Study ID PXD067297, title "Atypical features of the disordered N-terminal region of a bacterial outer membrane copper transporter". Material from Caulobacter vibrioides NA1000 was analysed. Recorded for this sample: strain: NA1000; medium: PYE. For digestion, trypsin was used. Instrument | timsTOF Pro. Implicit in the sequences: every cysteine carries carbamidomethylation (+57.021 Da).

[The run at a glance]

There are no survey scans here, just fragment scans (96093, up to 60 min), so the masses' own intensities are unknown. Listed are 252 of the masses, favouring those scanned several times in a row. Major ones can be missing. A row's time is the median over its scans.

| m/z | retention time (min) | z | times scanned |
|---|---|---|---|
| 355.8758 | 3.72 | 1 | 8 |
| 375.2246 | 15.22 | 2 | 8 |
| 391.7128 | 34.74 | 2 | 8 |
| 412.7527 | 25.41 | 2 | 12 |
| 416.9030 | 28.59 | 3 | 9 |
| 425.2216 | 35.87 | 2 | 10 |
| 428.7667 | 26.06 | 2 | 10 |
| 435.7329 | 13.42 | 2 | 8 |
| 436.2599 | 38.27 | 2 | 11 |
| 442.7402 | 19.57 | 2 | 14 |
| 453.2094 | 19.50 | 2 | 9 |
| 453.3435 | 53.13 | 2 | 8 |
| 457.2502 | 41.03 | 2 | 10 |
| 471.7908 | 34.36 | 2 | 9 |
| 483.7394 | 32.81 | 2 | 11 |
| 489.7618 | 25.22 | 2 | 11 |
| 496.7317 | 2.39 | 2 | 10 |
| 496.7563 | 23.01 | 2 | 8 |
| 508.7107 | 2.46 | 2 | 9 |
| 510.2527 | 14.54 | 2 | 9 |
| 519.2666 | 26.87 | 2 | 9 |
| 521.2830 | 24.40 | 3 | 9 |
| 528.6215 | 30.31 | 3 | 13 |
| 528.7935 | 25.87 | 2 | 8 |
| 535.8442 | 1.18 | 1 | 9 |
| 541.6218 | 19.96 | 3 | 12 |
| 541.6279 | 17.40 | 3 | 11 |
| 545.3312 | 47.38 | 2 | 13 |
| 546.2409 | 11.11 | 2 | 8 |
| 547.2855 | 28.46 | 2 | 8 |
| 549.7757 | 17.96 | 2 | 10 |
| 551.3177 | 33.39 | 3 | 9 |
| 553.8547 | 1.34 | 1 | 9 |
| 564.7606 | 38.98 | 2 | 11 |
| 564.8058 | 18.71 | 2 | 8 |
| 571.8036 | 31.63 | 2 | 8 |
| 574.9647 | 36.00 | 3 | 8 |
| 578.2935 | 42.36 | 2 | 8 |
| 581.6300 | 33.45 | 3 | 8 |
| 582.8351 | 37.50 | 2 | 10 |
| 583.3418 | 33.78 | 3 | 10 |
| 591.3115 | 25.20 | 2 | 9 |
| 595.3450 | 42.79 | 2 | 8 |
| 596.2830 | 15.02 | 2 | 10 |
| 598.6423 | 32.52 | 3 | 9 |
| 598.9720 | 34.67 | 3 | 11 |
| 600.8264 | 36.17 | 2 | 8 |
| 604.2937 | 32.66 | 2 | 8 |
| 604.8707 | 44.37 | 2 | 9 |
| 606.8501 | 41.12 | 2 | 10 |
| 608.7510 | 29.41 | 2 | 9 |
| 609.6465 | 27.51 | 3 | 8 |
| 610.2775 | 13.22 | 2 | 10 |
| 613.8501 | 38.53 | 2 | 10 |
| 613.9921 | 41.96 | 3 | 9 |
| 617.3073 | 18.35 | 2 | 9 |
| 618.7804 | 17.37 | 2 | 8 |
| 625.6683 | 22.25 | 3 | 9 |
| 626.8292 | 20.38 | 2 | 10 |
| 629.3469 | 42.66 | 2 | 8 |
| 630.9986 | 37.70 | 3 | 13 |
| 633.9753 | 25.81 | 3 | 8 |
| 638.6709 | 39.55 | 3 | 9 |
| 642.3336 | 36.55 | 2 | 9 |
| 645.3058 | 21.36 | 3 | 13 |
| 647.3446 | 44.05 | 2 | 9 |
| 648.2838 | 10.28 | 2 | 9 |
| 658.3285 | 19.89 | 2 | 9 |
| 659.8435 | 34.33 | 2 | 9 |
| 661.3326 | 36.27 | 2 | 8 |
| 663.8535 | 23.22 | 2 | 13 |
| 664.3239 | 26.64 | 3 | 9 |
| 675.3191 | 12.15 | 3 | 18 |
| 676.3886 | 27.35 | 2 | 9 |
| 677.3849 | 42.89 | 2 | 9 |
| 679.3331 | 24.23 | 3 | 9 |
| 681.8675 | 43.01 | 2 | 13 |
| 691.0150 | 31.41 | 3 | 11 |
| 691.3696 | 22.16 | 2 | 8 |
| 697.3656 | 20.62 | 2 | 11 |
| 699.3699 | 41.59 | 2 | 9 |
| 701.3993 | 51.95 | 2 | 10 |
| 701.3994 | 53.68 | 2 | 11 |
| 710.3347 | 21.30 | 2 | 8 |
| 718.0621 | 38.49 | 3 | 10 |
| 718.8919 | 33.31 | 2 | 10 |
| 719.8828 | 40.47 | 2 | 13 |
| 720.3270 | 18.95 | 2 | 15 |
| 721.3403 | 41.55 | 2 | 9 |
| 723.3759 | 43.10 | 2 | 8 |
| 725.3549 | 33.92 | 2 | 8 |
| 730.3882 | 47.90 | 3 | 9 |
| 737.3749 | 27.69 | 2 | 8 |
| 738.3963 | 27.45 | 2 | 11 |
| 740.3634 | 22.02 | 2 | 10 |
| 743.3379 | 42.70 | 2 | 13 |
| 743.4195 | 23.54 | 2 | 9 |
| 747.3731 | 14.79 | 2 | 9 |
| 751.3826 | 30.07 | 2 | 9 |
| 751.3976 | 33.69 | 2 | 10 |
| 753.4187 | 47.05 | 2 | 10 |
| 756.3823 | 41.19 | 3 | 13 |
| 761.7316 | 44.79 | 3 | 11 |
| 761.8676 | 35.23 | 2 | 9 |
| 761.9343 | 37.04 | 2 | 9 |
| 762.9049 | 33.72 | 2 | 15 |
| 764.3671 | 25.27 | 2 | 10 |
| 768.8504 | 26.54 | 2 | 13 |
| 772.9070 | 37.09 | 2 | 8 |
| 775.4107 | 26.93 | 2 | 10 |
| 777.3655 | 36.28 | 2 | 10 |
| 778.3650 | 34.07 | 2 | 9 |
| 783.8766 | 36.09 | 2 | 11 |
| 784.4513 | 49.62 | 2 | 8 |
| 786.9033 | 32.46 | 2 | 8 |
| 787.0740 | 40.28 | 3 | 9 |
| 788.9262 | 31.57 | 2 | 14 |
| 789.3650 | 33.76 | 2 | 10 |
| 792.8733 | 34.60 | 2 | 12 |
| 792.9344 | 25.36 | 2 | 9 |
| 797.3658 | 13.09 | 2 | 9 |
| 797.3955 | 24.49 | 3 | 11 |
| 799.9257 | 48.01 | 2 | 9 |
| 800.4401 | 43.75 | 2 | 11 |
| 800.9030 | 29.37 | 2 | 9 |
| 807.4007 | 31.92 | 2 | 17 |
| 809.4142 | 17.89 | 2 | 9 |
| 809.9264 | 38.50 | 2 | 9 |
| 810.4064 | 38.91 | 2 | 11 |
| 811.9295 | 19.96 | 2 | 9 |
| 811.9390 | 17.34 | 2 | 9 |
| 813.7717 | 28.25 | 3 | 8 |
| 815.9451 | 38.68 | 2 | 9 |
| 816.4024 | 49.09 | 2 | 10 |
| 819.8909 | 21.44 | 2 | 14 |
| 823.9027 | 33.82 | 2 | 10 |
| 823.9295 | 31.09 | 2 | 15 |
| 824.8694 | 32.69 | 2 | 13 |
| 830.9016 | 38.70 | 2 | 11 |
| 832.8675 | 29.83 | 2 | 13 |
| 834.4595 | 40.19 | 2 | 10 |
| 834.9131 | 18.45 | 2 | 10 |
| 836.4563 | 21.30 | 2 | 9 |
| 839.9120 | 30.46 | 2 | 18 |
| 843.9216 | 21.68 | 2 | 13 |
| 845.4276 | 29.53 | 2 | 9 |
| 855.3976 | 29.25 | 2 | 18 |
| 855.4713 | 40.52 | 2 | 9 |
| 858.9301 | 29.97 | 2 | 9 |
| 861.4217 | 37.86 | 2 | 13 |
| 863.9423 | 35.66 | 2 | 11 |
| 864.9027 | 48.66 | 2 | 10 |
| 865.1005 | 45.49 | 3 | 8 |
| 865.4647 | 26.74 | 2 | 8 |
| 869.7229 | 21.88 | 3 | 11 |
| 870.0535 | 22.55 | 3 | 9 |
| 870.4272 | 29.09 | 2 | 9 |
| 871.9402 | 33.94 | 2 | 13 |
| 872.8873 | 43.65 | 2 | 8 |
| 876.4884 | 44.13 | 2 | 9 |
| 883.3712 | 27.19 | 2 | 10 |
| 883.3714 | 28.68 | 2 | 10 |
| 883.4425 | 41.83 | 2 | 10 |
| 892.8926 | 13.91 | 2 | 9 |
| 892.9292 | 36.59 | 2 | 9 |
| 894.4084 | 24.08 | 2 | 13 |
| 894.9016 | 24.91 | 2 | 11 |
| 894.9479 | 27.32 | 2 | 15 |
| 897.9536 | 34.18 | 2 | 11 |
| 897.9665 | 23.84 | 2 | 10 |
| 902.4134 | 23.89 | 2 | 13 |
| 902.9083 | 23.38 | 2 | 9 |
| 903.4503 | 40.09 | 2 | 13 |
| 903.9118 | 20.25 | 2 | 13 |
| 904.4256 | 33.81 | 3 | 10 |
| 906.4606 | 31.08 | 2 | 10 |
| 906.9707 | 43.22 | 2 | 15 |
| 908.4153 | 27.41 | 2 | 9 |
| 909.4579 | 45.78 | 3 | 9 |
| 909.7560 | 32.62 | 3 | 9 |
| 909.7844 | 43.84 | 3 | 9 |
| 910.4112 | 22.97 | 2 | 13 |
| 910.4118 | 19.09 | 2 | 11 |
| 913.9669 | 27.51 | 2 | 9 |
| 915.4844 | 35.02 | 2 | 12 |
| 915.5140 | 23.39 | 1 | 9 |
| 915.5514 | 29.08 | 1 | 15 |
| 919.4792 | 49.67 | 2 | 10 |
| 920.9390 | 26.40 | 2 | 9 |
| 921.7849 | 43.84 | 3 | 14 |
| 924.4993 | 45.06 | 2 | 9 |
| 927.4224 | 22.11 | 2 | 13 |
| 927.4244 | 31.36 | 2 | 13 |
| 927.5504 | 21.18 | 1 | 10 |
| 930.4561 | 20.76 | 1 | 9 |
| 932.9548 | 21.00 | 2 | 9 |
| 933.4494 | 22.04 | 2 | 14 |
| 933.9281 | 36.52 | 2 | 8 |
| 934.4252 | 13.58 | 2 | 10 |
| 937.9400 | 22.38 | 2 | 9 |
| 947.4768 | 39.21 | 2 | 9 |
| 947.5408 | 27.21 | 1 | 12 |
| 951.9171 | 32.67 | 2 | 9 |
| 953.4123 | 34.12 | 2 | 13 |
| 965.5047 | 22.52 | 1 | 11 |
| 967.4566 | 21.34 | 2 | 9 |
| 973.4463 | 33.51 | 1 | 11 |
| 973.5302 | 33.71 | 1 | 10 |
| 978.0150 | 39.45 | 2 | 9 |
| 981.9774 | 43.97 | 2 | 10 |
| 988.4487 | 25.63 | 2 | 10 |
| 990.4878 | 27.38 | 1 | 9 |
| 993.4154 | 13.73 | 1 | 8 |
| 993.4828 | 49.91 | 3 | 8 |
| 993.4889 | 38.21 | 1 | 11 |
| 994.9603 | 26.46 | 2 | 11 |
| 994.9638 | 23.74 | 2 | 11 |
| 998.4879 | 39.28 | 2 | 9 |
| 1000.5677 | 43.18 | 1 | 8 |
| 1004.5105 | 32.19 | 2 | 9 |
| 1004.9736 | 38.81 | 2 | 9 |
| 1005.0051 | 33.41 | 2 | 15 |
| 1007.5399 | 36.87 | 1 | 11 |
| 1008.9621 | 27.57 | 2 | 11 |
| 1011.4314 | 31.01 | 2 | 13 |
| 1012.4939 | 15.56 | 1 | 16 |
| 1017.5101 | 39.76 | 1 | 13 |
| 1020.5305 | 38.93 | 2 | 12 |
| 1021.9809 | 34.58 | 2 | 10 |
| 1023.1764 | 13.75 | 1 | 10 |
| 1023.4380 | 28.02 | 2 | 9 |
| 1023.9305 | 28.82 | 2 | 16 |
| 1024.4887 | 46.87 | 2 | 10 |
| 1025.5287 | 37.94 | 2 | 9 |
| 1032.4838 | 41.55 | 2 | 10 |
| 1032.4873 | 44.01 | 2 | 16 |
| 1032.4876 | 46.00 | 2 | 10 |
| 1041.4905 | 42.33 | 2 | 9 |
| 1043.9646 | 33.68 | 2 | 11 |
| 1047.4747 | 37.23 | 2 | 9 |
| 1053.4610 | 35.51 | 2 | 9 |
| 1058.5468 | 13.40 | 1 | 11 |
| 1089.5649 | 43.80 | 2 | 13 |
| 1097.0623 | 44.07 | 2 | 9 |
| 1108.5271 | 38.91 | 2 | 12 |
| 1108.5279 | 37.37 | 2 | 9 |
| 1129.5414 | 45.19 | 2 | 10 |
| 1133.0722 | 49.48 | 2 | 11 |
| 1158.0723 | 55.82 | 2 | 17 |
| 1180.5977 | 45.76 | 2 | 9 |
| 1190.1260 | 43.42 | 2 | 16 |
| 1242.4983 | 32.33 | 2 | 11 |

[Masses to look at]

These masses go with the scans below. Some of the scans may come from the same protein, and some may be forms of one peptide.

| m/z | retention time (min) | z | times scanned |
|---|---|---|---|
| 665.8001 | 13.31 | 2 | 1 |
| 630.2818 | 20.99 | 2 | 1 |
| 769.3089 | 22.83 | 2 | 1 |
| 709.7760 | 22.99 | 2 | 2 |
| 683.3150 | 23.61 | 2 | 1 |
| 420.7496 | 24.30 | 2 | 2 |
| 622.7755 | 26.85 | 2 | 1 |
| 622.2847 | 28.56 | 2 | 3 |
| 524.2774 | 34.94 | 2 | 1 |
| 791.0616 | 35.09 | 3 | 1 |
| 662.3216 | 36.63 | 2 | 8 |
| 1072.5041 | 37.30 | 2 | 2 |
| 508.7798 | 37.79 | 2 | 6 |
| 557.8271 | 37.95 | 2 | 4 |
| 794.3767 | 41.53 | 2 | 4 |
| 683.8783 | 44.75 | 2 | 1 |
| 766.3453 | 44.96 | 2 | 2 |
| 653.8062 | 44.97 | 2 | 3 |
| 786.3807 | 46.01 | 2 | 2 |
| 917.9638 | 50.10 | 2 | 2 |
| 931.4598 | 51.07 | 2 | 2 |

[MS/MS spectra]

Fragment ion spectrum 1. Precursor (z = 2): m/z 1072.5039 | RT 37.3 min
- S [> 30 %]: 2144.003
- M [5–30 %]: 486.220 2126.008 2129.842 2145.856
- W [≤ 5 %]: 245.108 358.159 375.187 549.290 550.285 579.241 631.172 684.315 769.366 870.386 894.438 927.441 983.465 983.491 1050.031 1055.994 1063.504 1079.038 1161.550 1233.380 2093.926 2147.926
Peak annotations:
mz,ion
549.290,y5
769.366,y7
927.441,y9
1161.550,y11
358.159,b3
486.220,b4
684.315,b6
870.386,b8
983.465,b9
245.108,y2-NH3
1063.504,precursor-H2O++
2144.003,precursor
Best hit: VEEQPTGELSFSAGYSSIDK
Confidence: high, 90%
From: Outer membrane protein assembly factor BamA (bamA, A0A0H3C9L0)

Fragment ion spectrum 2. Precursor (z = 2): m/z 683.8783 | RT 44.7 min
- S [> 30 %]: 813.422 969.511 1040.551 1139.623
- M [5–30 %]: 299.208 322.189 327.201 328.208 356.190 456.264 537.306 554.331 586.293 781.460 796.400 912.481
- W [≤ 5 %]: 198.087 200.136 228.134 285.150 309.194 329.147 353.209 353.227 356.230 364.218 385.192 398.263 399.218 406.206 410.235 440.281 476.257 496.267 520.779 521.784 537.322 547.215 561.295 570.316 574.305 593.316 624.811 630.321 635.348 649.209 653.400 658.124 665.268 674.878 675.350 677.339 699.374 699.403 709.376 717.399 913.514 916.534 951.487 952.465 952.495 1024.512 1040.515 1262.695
Peak annotations:
mz,ion
322.189,y2
586.293,y4
699.374,y5
813.422,y6
912.481,y7
969.511,y8
1040.551,y9
520.779,y9++
1139.623,y10
570.316,y10++
228.134,b2
327.201,b3
554.331,b6
781.460,b8
406.206,y3-NH3
796.400,y6-NH3
951.487,y8-H2O
952.495,y8-NH3
476.257,y8-H2O++
309.194,b3-H2O
537.306,b6-NH3
200.136,a2
299.208,a3
674.878,precursor-H2O++
Best hit: NLVAGVNLYTFR
Confidence: very high, 99%
From: Outer membrane protein assembly factor BamA (bamA, A0A0H3C9L0)

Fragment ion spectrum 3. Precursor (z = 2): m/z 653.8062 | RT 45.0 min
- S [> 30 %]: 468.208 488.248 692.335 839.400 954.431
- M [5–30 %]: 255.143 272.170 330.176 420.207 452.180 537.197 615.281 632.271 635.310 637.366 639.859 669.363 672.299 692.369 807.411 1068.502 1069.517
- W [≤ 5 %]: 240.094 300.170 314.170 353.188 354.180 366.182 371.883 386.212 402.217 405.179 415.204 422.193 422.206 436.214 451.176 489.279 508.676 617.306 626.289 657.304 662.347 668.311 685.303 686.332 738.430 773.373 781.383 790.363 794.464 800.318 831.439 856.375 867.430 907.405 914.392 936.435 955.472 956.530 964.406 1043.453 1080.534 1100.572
Peak annotations:
mz,ion
272.170,y2
488.248,y4
635.310,y5
692.335,y6
839.400,y7
420.207,y7++
954.431,y8
240.094,b2
353.188,b3
468.208,b4
615.281,b5
672.299,b6
255.143,y2-NH3
617.306,y5-H2O
936.435,y8-H2O
451.176,b4-NH3
Best hit: [Gln->pyro-Glu]-QQIDFGFSEPR
Confidence: very high, 99%
From: Outer membrane protein assembly factor BamA (bamA, A0A0H3C9L0)

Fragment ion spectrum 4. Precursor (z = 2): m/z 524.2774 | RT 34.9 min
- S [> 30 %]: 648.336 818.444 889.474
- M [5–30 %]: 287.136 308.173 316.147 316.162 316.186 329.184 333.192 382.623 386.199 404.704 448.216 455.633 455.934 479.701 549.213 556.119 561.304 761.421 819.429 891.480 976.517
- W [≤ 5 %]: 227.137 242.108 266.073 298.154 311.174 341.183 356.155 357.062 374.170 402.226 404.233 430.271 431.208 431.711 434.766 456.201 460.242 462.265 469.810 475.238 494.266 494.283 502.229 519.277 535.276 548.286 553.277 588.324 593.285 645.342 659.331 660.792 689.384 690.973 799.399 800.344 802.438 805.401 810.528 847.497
Peak annotations:
mz,ion
333.192,y2
448.216,y3
561.304,y4
648.336,y5
761.421,y6
818.444,y7
889.474,y8
976.517,y9
287.136,b4
316.162,y2-NH3
329.184,int(SAGI)
502.229,int(SIDW)
Best hit: ASAGISIDWK
Confidence: very high, 99%
From: Outer membrane protein assembly factor BamA (bamA, A0A0H3C9L0)

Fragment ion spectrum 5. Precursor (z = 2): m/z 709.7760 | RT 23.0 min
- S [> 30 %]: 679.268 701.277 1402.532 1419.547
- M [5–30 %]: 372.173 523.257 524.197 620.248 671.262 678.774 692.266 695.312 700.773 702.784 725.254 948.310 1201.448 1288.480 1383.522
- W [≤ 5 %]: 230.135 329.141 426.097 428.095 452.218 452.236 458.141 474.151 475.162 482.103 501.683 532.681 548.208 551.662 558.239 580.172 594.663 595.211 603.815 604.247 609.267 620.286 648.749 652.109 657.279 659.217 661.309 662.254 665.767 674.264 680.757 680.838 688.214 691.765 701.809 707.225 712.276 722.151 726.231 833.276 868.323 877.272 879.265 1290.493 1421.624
Peak annotations:
mz,ion
452.218,y3
523.257,y4
695.312,y6
877.272,y7
948.310,y8
524.197,y9++
372.173,b3
620.286,y5-H2O
700.773,precursor-H2O++
Best hit: ELEVAEGDAYNR with an iron(III) ion in place of three protons (+52.911 Da) (unlocalised)
Confidence: low, 40%
Also possible: something else (low, 60%)
From: Outer membrane protein assembly factor BamA (bamA, A0A0H3C9L0), if the peptide is right

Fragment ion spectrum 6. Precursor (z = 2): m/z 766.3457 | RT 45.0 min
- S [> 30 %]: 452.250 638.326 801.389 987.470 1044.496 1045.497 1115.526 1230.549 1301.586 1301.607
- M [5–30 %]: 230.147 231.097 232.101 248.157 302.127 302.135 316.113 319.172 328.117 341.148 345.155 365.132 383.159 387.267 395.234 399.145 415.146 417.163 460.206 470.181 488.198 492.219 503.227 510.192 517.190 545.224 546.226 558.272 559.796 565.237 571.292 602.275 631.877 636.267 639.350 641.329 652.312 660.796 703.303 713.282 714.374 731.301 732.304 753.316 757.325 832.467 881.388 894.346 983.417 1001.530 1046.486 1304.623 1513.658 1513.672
Peak annotations:
mz,ion
248.157,y2
395.234,y3
452.250,y4
638.326,y5
801.389,y6
987.470,y7
1044.496,y8
1115.526,y9
558.272,y9++
1230.549,y10
1301.586,y11
231.097,b2
302.135,b3
417.163,b4
488.198,b5
545.224,b6
731.301,b7
894.346,b8
230.147,y2-H2O
399.145,b4-H2O
470.181,b5-H2O
713.282,b7-H2O
460.206,a5
703.303,a7
316.113,int(EAD)
1045.497,y8 iso1
Best hit: TEADAGWYWGFTK
Confidence: very high, 99%
From: Outer membrane protein assembly factor BamA (bamA, A0A0H3C9L0)

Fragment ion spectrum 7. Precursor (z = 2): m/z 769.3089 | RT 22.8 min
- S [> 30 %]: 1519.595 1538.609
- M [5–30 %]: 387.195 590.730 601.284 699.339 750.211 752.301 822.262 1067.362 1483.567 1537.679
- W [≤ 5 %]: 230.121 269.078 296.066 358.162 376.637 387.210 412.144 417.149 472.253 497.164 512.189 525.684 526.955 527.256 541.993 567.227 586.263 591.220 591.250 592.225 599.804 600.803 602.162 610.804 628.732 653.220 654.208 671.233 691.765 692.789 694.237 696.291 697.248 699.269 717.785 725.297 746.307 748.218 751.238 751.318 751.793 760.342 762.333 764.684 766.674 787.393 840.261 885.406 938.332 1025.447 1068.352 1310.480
Peak annotations:
mz,ion
387.195,y3
699.339,y7
885.406,y9
1067.362,y10
590.730,y11++
358.162,b3
527.256,y5-H2O
750.211,b6-H2O
Best hit: EVEIEDAPGSAPDR, carrying an iron(III) ion in place of three protons (+52.911 Da) at an undetermined site
Confidence: low, 40%
Also possible: something else (low, 60%)
From: Outer membrane protein assembly factor BamA (bamA, A0A0H3C9L0), if the peptide is right

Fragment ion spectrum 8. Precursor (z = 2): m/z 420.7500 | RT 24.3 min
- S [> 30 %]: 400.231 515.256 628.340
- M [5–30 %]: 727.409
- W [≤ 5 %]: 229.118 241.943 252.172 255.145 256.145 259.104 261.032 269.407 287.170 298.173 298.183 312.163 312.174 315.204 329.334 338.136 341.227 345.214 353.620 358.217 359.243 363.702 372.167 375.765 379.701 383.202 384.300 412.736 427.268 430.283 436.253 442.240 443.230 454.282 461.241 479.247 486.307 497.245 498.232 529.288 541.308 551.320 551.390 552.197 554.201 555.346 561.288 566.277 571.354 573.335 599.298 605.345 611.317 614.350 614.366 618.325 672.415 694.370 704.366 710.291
Peak annotations:
mz,ion
400.231,y4
515.256,y5
628.340,y6
727.409,y7
255.145,y2-NH3
312.163,y3-NH3
383.202,y4-NH3
497.245,y5-H2O
498.232,y5-NH3
611.317,y6-NH3
551.320,b6-H2O
229.118,int(ID)
Best hit: LVIDAGPR
Confidence: very high, 99%
From: L-lysine 6-oxidase (CCNA_00591, A0A0H3C436)

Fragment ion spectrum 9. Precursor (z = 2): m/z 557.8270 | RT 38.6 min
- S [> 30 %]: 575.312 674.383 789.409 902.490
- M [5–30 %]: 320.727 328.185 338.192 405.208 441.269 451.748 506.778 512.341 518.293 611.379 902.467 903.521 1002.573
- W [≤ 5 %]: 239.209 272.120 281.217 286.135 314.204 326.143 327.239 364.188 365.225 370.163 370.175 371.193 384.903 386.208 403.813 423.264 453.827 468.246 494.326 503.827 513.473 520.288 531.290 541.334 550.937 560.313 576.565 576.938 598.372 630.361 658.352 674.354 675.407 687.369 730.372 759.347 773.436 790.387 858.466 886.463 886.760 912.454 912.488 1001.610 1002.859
Peak annotations:
mz,ion
405.208,y3
518.293,y4
575.312,y5
674.383,y6
789.409,y7
902.490,y8
451.748,y8++
441.269,b4
423.264,b4-H2O
328.185,int(VLD)
Best hit: LVLDVGITER
Confidence: very high, 99%
From: Outer membrane protein assembly factor BamA (bamA, A0A0H3C9L0)

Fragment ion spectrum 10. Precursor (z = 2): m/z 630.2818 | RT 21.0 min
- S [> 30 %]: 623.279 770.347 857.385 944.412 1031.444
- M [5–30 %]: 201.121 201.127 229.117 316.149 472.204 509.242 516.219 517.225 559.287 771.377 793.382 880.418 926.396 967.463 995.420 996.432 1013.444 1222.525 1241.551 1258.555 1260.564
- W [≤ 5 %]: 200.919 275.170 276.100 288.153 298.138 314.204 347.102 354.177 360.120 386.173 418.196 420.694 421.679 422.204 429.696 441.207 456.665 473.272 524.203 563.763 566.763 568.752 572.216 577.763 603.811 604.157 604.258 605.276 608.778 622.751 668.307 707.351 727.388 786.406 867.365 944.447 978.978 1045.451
Peak annotations:
mz,ion
275.170,y3
422.204,y4
509.242,y5
623.279,y6
770.347,y7
857.385,y8
944.412,y9
1031.444,y10
516.219,y10++
229.117,b2
316.149,b3
605.276,y6-H2O
793.382,y8-CH4SO
926.396,y9-H2O
1013.444,y10-H2O
563.763,y11-H2O++
298.138,b3-H2O
472.204,b5-H2O
201.121,a2
288.153,a3
276.100,int(M[Oxidation]GA)
Best hit: DISSSFNSM[Oxidation]GAK
Confidence: very high, 99%
From: Outer membrane protein assembly factor BamA (bamA, A0A0H3C9L0)

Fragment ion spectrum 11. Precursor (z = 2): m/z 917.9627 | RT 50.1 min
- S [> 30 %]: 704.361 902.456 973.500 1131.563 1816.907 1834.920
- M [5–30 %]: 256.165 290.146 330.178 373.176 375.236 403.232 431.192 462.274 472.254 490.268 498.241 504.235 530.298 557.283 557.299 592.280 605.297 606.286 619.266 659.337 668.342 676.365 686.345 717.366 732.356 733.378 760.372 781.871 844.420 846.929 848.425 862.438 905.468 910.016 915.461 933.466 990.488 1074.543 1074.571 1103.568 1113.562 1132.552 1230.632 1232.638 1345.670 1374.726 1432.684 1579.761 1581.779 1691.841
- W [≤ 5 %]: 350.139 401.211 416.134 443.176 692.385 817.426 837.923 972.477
Peak annotations:
mz,ion
290.146,y2
504.235,y4
619.266,y5
732.356,y6
902.456,y8
973.500,y9
1074.543,y10
1131.563,y11
1230.632,y12
1345.670,y13
1432.684,y14
1579.761,y15
846.929,y16++
256.165,b3
403.232,b4
490.268,b5
605.297,b6
704.361,b7
862.438,b9
933.466,b10
990.488,b11
1103.568,b12
1113.562,y11-H2O
557.283,y11-H2O++
781.871,y15-NH3++
837.923,y16-H2O++
472.254,b5-H2O
686.345,b7-H2O
844.420,b9-H2O
915.461,b10-H2O
972.477,b11-H2O
375.236,a4
462.274,a5
676.365,a7
905.468,a10
1834.920,precursor
Best hit: AALFSDVGTAGLLDDVDR
Confidence: very high, 99%
From: Outer membrane protein assembly factor BamA (bamA, A0A0H3C9L0)

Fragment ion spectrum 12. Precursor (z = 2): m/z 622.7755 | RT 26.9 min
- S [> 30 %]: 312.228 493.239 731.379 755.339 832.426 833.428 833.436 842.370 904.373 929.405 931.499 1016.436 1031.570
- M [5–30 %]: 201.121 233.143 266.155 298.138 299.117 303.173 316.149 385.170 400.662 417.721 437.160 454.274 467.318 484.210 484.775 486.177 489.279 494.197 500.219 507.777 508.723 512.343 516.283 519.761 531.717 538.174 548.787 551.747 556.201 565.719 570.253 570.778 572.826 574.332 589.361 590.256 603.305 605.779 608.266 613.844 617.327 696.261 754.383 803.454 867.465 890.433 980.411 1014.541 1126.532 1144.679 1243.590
Compared with scan 10, the neutral mass is about 15.01 Da lighter. The peaks in common include that scan's b3. Shifted by that mass: that scan's y6 to 608.266, y7 to 755.339, y8 to 842.370, y9 to 929.405, y10 to 1016.436.
Peak annotations:
mz,ion
493.239,y5
608.266,y6
755.339,y7
842.370,y8
929.405,y9
1016.436,y10
508.723,y10++
316.149,b3
590.256,y6-H2O
298.138,b3-H2O
385.170,b4-H2O
201.121,a2
Best hit: DISSSFN[Deamidated]SMGAK
Confidence: very high, 99%
From: Outer membrane protein assembly factor BamA (bamA, A0A0H3C9L0)

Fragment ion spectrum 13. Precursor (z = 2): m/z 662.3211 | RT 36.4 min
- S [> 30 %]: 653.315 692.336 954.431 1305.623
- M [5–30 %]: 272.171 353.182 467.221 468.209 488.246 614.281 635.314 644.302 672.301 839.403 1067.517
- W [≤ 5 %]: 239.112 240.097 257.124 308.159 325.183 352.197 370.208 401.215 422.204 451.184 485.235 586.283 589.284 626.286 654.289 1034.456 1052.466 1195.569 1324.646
Compared with scan 3, the neutral mass is about 17.03 Da heavier. Recurring here: that scan's y2, y4, y5, y6, y7 and y8. Shifted by that mass: scan 3's b2 to 257.124, b3 to 370.208, b4 to 485.235.
Peak annotations:
mz,ion
272.171,y2
401.215,y3
488.246,y4
635.314,y5
692.336,y6
839.403,y7
954.431,y8
1067.517,y9
1195.569,y10
257.124,b2
370.208,b3
485.235,b4
1052.466,b9
589.284,y10-H2O++
239.112,b2-H2O
240.097,b2-NH3
352.197,b3-H2O
353.182,b3-NH3
467.221,b4-H2O
468.209,b4-NH3
672.301,b6-NH3
1034.456,b9-H2O
653.315,precursor-H2O++
Best hit: QQIDFGFSEPR
Confidence: very high, 99%
From: Outer membrane protein assembly factor BamA (bamA, A0A0H3C9L0)

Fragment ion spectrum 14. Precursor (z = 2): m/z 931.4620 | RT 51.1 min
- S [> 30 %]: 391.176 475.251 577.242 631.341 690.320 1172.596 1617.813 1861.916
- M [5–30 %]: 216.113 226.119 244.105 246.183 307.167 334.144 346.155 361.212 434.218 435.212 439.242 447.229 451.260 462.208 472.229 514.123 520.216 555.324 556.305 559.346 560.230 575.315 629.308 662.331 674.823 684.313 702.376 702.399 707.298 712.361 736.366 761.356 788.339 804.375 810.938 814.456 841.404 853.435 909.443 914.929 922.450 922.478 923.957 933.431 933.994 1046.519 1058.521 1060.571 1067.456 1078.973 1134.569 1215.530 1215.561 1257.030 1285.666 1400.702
Peak annotations:
mz,ion
246.183,y2
361.212,y3
475.251,y5
631.341,y7
702.376,y8
1172.596,y12
1285.666,y13
1400.702,y14
736.366,y15++
244.105,b2
391.176,b3
462.208,b4
577.242,b5
690.320,b6
804.375,b7
556.305,y6-H2O
216.113,a2
434.218,a4
662.331,a6
922.450,precursor-H2O++
1861.916,precursor
520.216,int(WFAD)
Best hit: GWFADLNQDLAGVGGDVK
Confidence: very high, 99%
From: Outer membrane protein assembly factor BamA (bamA, A0A0H3C9L0)

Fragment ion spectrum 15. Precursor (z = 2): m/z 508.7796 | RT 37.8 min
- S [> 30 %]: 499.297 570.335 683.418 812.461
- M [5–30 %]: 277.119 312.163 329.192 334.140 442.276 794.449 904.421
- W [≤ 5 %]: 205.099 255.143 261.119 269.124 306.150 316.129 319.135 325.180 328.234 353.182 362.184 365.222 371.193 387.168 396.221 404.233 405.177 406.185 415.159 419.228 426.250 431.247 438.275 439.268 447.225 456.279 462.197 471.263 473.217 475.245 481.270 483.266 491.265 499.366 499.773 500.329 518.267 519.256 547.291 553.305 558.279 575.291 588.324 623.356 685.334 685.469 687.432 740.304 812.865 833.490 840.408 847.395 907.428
Peak annotations:
mz,ion
329.192,y3
442.276,y4
499.297,y5
570.335,y6
683.418,y7
812.461,y8
205.099,b2
334.140,b3
447.225,b4
518.267,b5
255.143,y2-NH3
312.163,y3-NH3
553.305,y6-NH3
794.449,y8-H2O
471.263,y9-H2O++
316.129,b3-H2O
306.150,a3
419.228,a4
499.773,precursor-H2O++
277.119,int(FE)
371.193,int(EIAG)
Best hit: GFEIAGIGPR
Confidence: very high, 99%
From: Outer membrane protein assembly factor BamA (bamA, A0A0H3C9L0)

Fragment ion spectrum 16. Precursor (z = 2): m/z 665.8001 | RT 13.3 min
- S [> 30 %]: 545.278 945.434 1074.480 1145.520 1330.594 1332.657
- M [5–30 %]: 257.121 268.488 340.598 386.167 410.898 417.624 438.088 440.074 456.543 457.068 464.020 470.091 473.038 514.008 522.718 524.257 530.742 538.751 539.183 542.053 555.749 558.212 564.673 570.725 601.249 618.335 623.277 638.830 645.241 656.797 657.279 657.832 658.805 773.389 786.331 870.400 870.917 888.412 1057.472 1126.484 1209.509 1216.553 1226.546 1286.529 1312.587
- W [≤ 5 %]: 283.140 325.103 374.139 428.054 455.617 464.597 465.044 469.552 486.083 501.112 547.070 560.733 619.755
Peak annotations:
mz,ion
545.278,y5
773.389,y7
888.412,y8
945.434,y9
1074.480,y10
1145.520,y11
1216.553,y12
257.121,b3
386.167,b4
558.212,b6
786.331,b8
870.400,y8-H2O
656.797,precursor-H2O++
657.279,precursor-NH3++
1330.594,precursor
Best hit: NAAEGDDLNNAAR
Confidence: very high, 99%
From: L-lysine 6-oxidase (CCNA_00591, A0A0H3C436)

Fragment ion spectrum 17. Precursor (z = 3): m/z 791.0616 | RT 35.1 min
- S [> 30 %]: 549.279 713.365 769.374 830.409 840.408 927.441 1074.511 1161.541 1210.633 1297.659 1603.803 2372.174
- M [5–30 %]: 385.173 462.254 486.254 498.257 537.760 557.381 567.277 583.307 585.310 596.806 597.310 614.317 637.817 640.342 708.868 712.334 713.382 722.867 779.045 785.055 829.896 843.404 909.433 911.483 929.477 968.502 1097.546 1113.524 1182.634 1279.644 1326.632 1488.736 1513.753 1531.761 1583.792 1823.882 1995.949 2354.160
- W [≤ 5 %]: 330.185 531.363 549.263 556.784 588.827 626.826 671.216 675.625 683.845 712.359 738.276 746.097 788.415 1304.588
Against scan 1, the neutral mass is about 227.17 Da heavier. Shared peaks include that scan's y7, y9 and y11. Moved by the same mass: that scan's b4 to 713.382 (b6 here), b6 to 911.483 (b8 here), b8 to 1097.546 (b10 here), b9 to 1210.633 (b11 here).
Peak annotations:
mz,ion
462.254,y4
712.359,y6
769.374,y7
840.408,y8
927.441,y9
1074.511,y10
537.760,y10++
1161.541,y11
637.817,y12++
829.896,y16++
713.382,b6
911.483,b8
968.502,b9
1097.546,b10
1210.633,b11
1297.659,b12
722.867,b13++
1531.761,b14
830.409,b16++
909.433,y9-H2O
596.806,b11-H2O++
597.310,b11-NH3++
1279.644,b12-H2O
1513.753,b14-H2O
1182.634,a11
785.055,precursor-H2O+++
385.173,int(PTGE)
486.254,int(KVEE)
498.257,int(PTGEL)
Best hit: VKVEEQPTGELSFSAGYSSIDK
Confidence: very high, 99%
From: Outer membrane protein assembly factor BamA (bamA, A0A0H3C9L0)

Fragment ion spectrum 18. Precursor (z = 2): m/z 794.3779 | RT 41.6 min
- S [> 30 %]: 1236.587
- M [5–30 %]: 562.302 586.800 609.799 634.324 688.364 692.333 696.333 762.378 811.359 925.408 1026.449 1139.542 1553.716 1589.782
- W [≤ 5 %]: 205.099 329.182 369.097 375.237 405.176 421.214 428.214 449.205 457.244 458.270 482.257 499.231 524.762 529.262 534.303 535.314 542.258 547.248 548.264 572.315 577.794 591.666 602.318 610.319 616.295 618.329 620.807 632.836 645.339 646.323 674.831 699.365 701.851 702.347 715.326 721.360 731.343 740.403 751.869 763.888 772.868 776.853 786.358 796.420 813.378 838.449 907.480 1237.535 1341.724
Peak annotations:
mz,ion
375.237,y3
696.333,y6
811.359,y7
925.408,y8
1026.449,y9
1139.542,y10
1236.587,y11
692.333,y12++
205.099,b2
562.302,b5
458.270,y4-CH4SO
609.799,y11-H2O++
645.339,b6-H2O
762.378,precursor-CH4SO++
329.182,int(LTN)
Best hit: FGFPLTNDSSM[Oxidation]SLR
Confidence: very high, 99%
From: Outer membrane protein assembly factor BamA (bamA, A0A0H3C9L0)

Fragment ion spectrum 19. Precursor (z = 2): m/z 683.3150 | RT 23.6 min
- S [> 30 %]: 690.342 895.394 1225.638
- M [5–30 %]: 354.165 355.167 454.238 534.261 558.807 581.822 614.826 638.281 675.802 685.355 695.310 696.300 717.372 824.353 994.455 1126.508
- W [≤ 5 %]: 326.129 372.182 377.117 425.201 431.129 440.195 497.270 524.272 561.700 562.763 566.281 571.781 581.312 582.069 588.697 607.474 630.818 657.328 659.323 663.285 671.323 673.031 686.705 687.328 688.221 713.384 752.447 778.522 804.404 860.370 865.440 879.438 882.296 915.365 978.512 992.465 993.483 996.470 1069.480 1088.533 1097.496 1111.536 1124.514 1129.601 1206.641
Peak annotations:
mz,ion
638.281,y5
695.310,y6
824.353,y7
895.394,y8
994.455,y9
372.182,b3
671.323,b6
354.165,b3-H2O
524.272,b5-H2O
Best hit: ELEVAEGDAYNR
Confidence: high, 90%
From: Outer membrane protein assembly factor BamA (bamA, A0A0H3C9L0)

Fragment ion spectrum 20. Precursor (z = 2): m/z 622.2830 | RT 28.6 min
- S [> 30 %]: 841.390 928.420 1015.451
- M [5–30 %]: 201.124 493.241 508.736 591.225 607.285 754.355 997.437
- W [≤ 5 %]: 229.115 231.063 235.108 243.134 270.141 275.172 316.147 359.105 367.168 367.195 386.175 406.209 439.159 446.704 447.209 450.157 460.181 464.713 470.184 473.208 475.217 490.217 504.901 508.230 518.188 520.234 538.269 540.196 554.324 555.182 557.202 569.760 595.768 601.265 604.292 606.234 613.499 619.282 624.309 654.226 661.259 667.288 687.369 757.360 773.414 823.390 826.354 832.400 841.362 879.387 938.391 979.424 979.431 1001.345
Compared with scan 12, this peptide measures about 0.98 Da lighter. Recurring here: that scan's b3 and y5. Shifted by that mass: scan 12's y6 to 607.285, y7 to 754.355, y8 to 841.390, y9 to 928.420, y10 to 1015.451.
Peak annotations:
mz,ion
275.172,y3
406.209,y4
493.241,y5
607.285,y6
754.355,y7
841.390,y8
928.420,y9
464.713,y9++
1015.451,y10
508.230,y10++
229.115,b2
316.147,b3
490.217,b5
997.437,y10-H2O
201.124,a2
235.108,int(SF)
Best hit: DISSSFNSMGAK
Confidence: very high, 99%
From: Outer membrane protein assembly factor BamA (bamA, A0A0H3C9L0)

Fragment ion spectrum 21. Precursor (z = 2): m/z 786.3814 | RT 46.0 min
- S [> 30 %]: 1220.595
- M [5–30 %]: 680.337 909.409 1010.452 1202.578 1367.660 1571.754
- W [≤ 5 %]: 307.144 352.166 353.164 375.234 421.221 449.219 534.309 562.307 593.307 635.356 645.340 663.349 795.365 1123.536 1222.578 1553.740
Relative to scan 18, this peptide measures about 15.99 Da lighter. Shared peaks include that scan's b5 and y3. Shifted by that mass: that scan's y6 to 680.337, y7 to 795.365, y8 to 909.409, y9 to 1010.452, y10 to 1123.536.
Peak annotations:
mz,ion
375.234,y3
593.307,y5
680.337,y6
795.365,y7
909.409,y8
1010.452,y9
1123.536,y10
1220.595,y11
1367.660,y12
352.166,b3
449.219,b4
562.307,b5
663.349,b6
1202.578,y11-H2O
645.340,b6-H2O
421.221,a4
534.309,a5
635.356,a6
1571.754,precursor
Best hit: FGFPLTNDSSMSLR
Confidence: very high, 99%
From: Outer membrane protein assembly factor BamA (bamA, A0A0H3C9L0)

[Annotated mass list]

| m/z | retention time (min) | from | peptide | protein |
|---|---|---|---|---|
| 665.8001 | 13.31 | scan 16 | NAAEGDDLNNAAR | L-lysine 6-oxidase (A0A0H3C436) |
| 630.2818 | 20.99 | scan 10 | DISSSFNSM[Oxidation]GAK | bamA |
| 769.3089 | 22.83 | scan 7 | EVEIEDAPGSAPDR with an iron(III) ion in place of three protons (+52.911 Da) (unlocalised) (only a guess) | bamA, if the peptide is right |
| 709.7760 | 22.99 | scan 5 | ELEVAEGDAYNR with an iron(III) ion in place of three protons (+52.911 Da); the site is not settled (only a guess) | bamA, if the peptide is right |
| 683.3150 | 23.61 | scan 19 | ELEVAEGDAYNR | bamA |
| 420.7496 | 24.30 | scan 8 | LVIDAGPR | L-lysine 6-oxidase (A0A0H3C436) |
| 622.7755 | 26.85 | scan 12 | DISSSFN[Deamidated]SMGAK | bamA |
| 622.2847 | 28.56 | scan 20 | DISSSFNSMGAK | bamA |
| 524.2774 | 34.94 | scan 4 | ASAGISIDWK | bamA |
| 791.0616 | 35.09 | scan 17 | VKVEEQPTGELSFSAGYSSIDK | bamA |
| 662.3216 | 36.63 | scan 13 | QQIDFGFSEPR | bamA |
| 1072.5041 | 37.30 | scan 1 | VEEQPTGELSFSAGYSSIDK | bamA |
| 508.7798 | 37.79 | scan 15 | GFEIAGIGPR | bamA |
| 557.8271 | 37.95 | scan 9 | LVLDVGITER | bamA |
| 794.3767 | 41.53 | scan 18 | FGFPLTNDSSM[Oxidation]SLR | bamA |
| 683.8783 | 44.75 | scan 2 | NLVAGVNLYTFR | bamA |
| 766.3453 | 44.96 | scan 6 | TEADAGWYWGFTK | bamA |
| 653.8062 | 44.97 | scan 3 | [Gln->pyro-Glu]-QQIDFGFSEPR | bamA |
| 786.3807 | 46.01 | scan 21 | FGFPLTNDSSMSLR | bamA |
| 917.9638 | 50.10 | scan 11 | AALFSDVGTAGLLDDVDR | bamA |
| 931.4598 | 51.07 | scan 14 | GWFADLNQDLAGVGGDVK | bamA |

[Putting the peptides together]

- Scans 1, 2, 3, 4, 6, 9, 10, 11, 12, 13, 14, 15, 17, 18, 19, 20 and 21: 13 peptides of Outer membrane protein assembly factor BamA (bamA, A0A0H3C9L0). These scans cover residues 384-395, 431-462, 482-492, 497-508, 528-541, 595-612, 616-628, 664-685, 708-725 and 744-753 of its 787 residues. Scans 5 and 7 may belong here too.
- Scans 8 and 16: 2 peptides of L-lysine 6-oxidase (CCNA_00591, A0A0H3C436). These scans cover residues 154-166 and 170-177 of its 687 residues.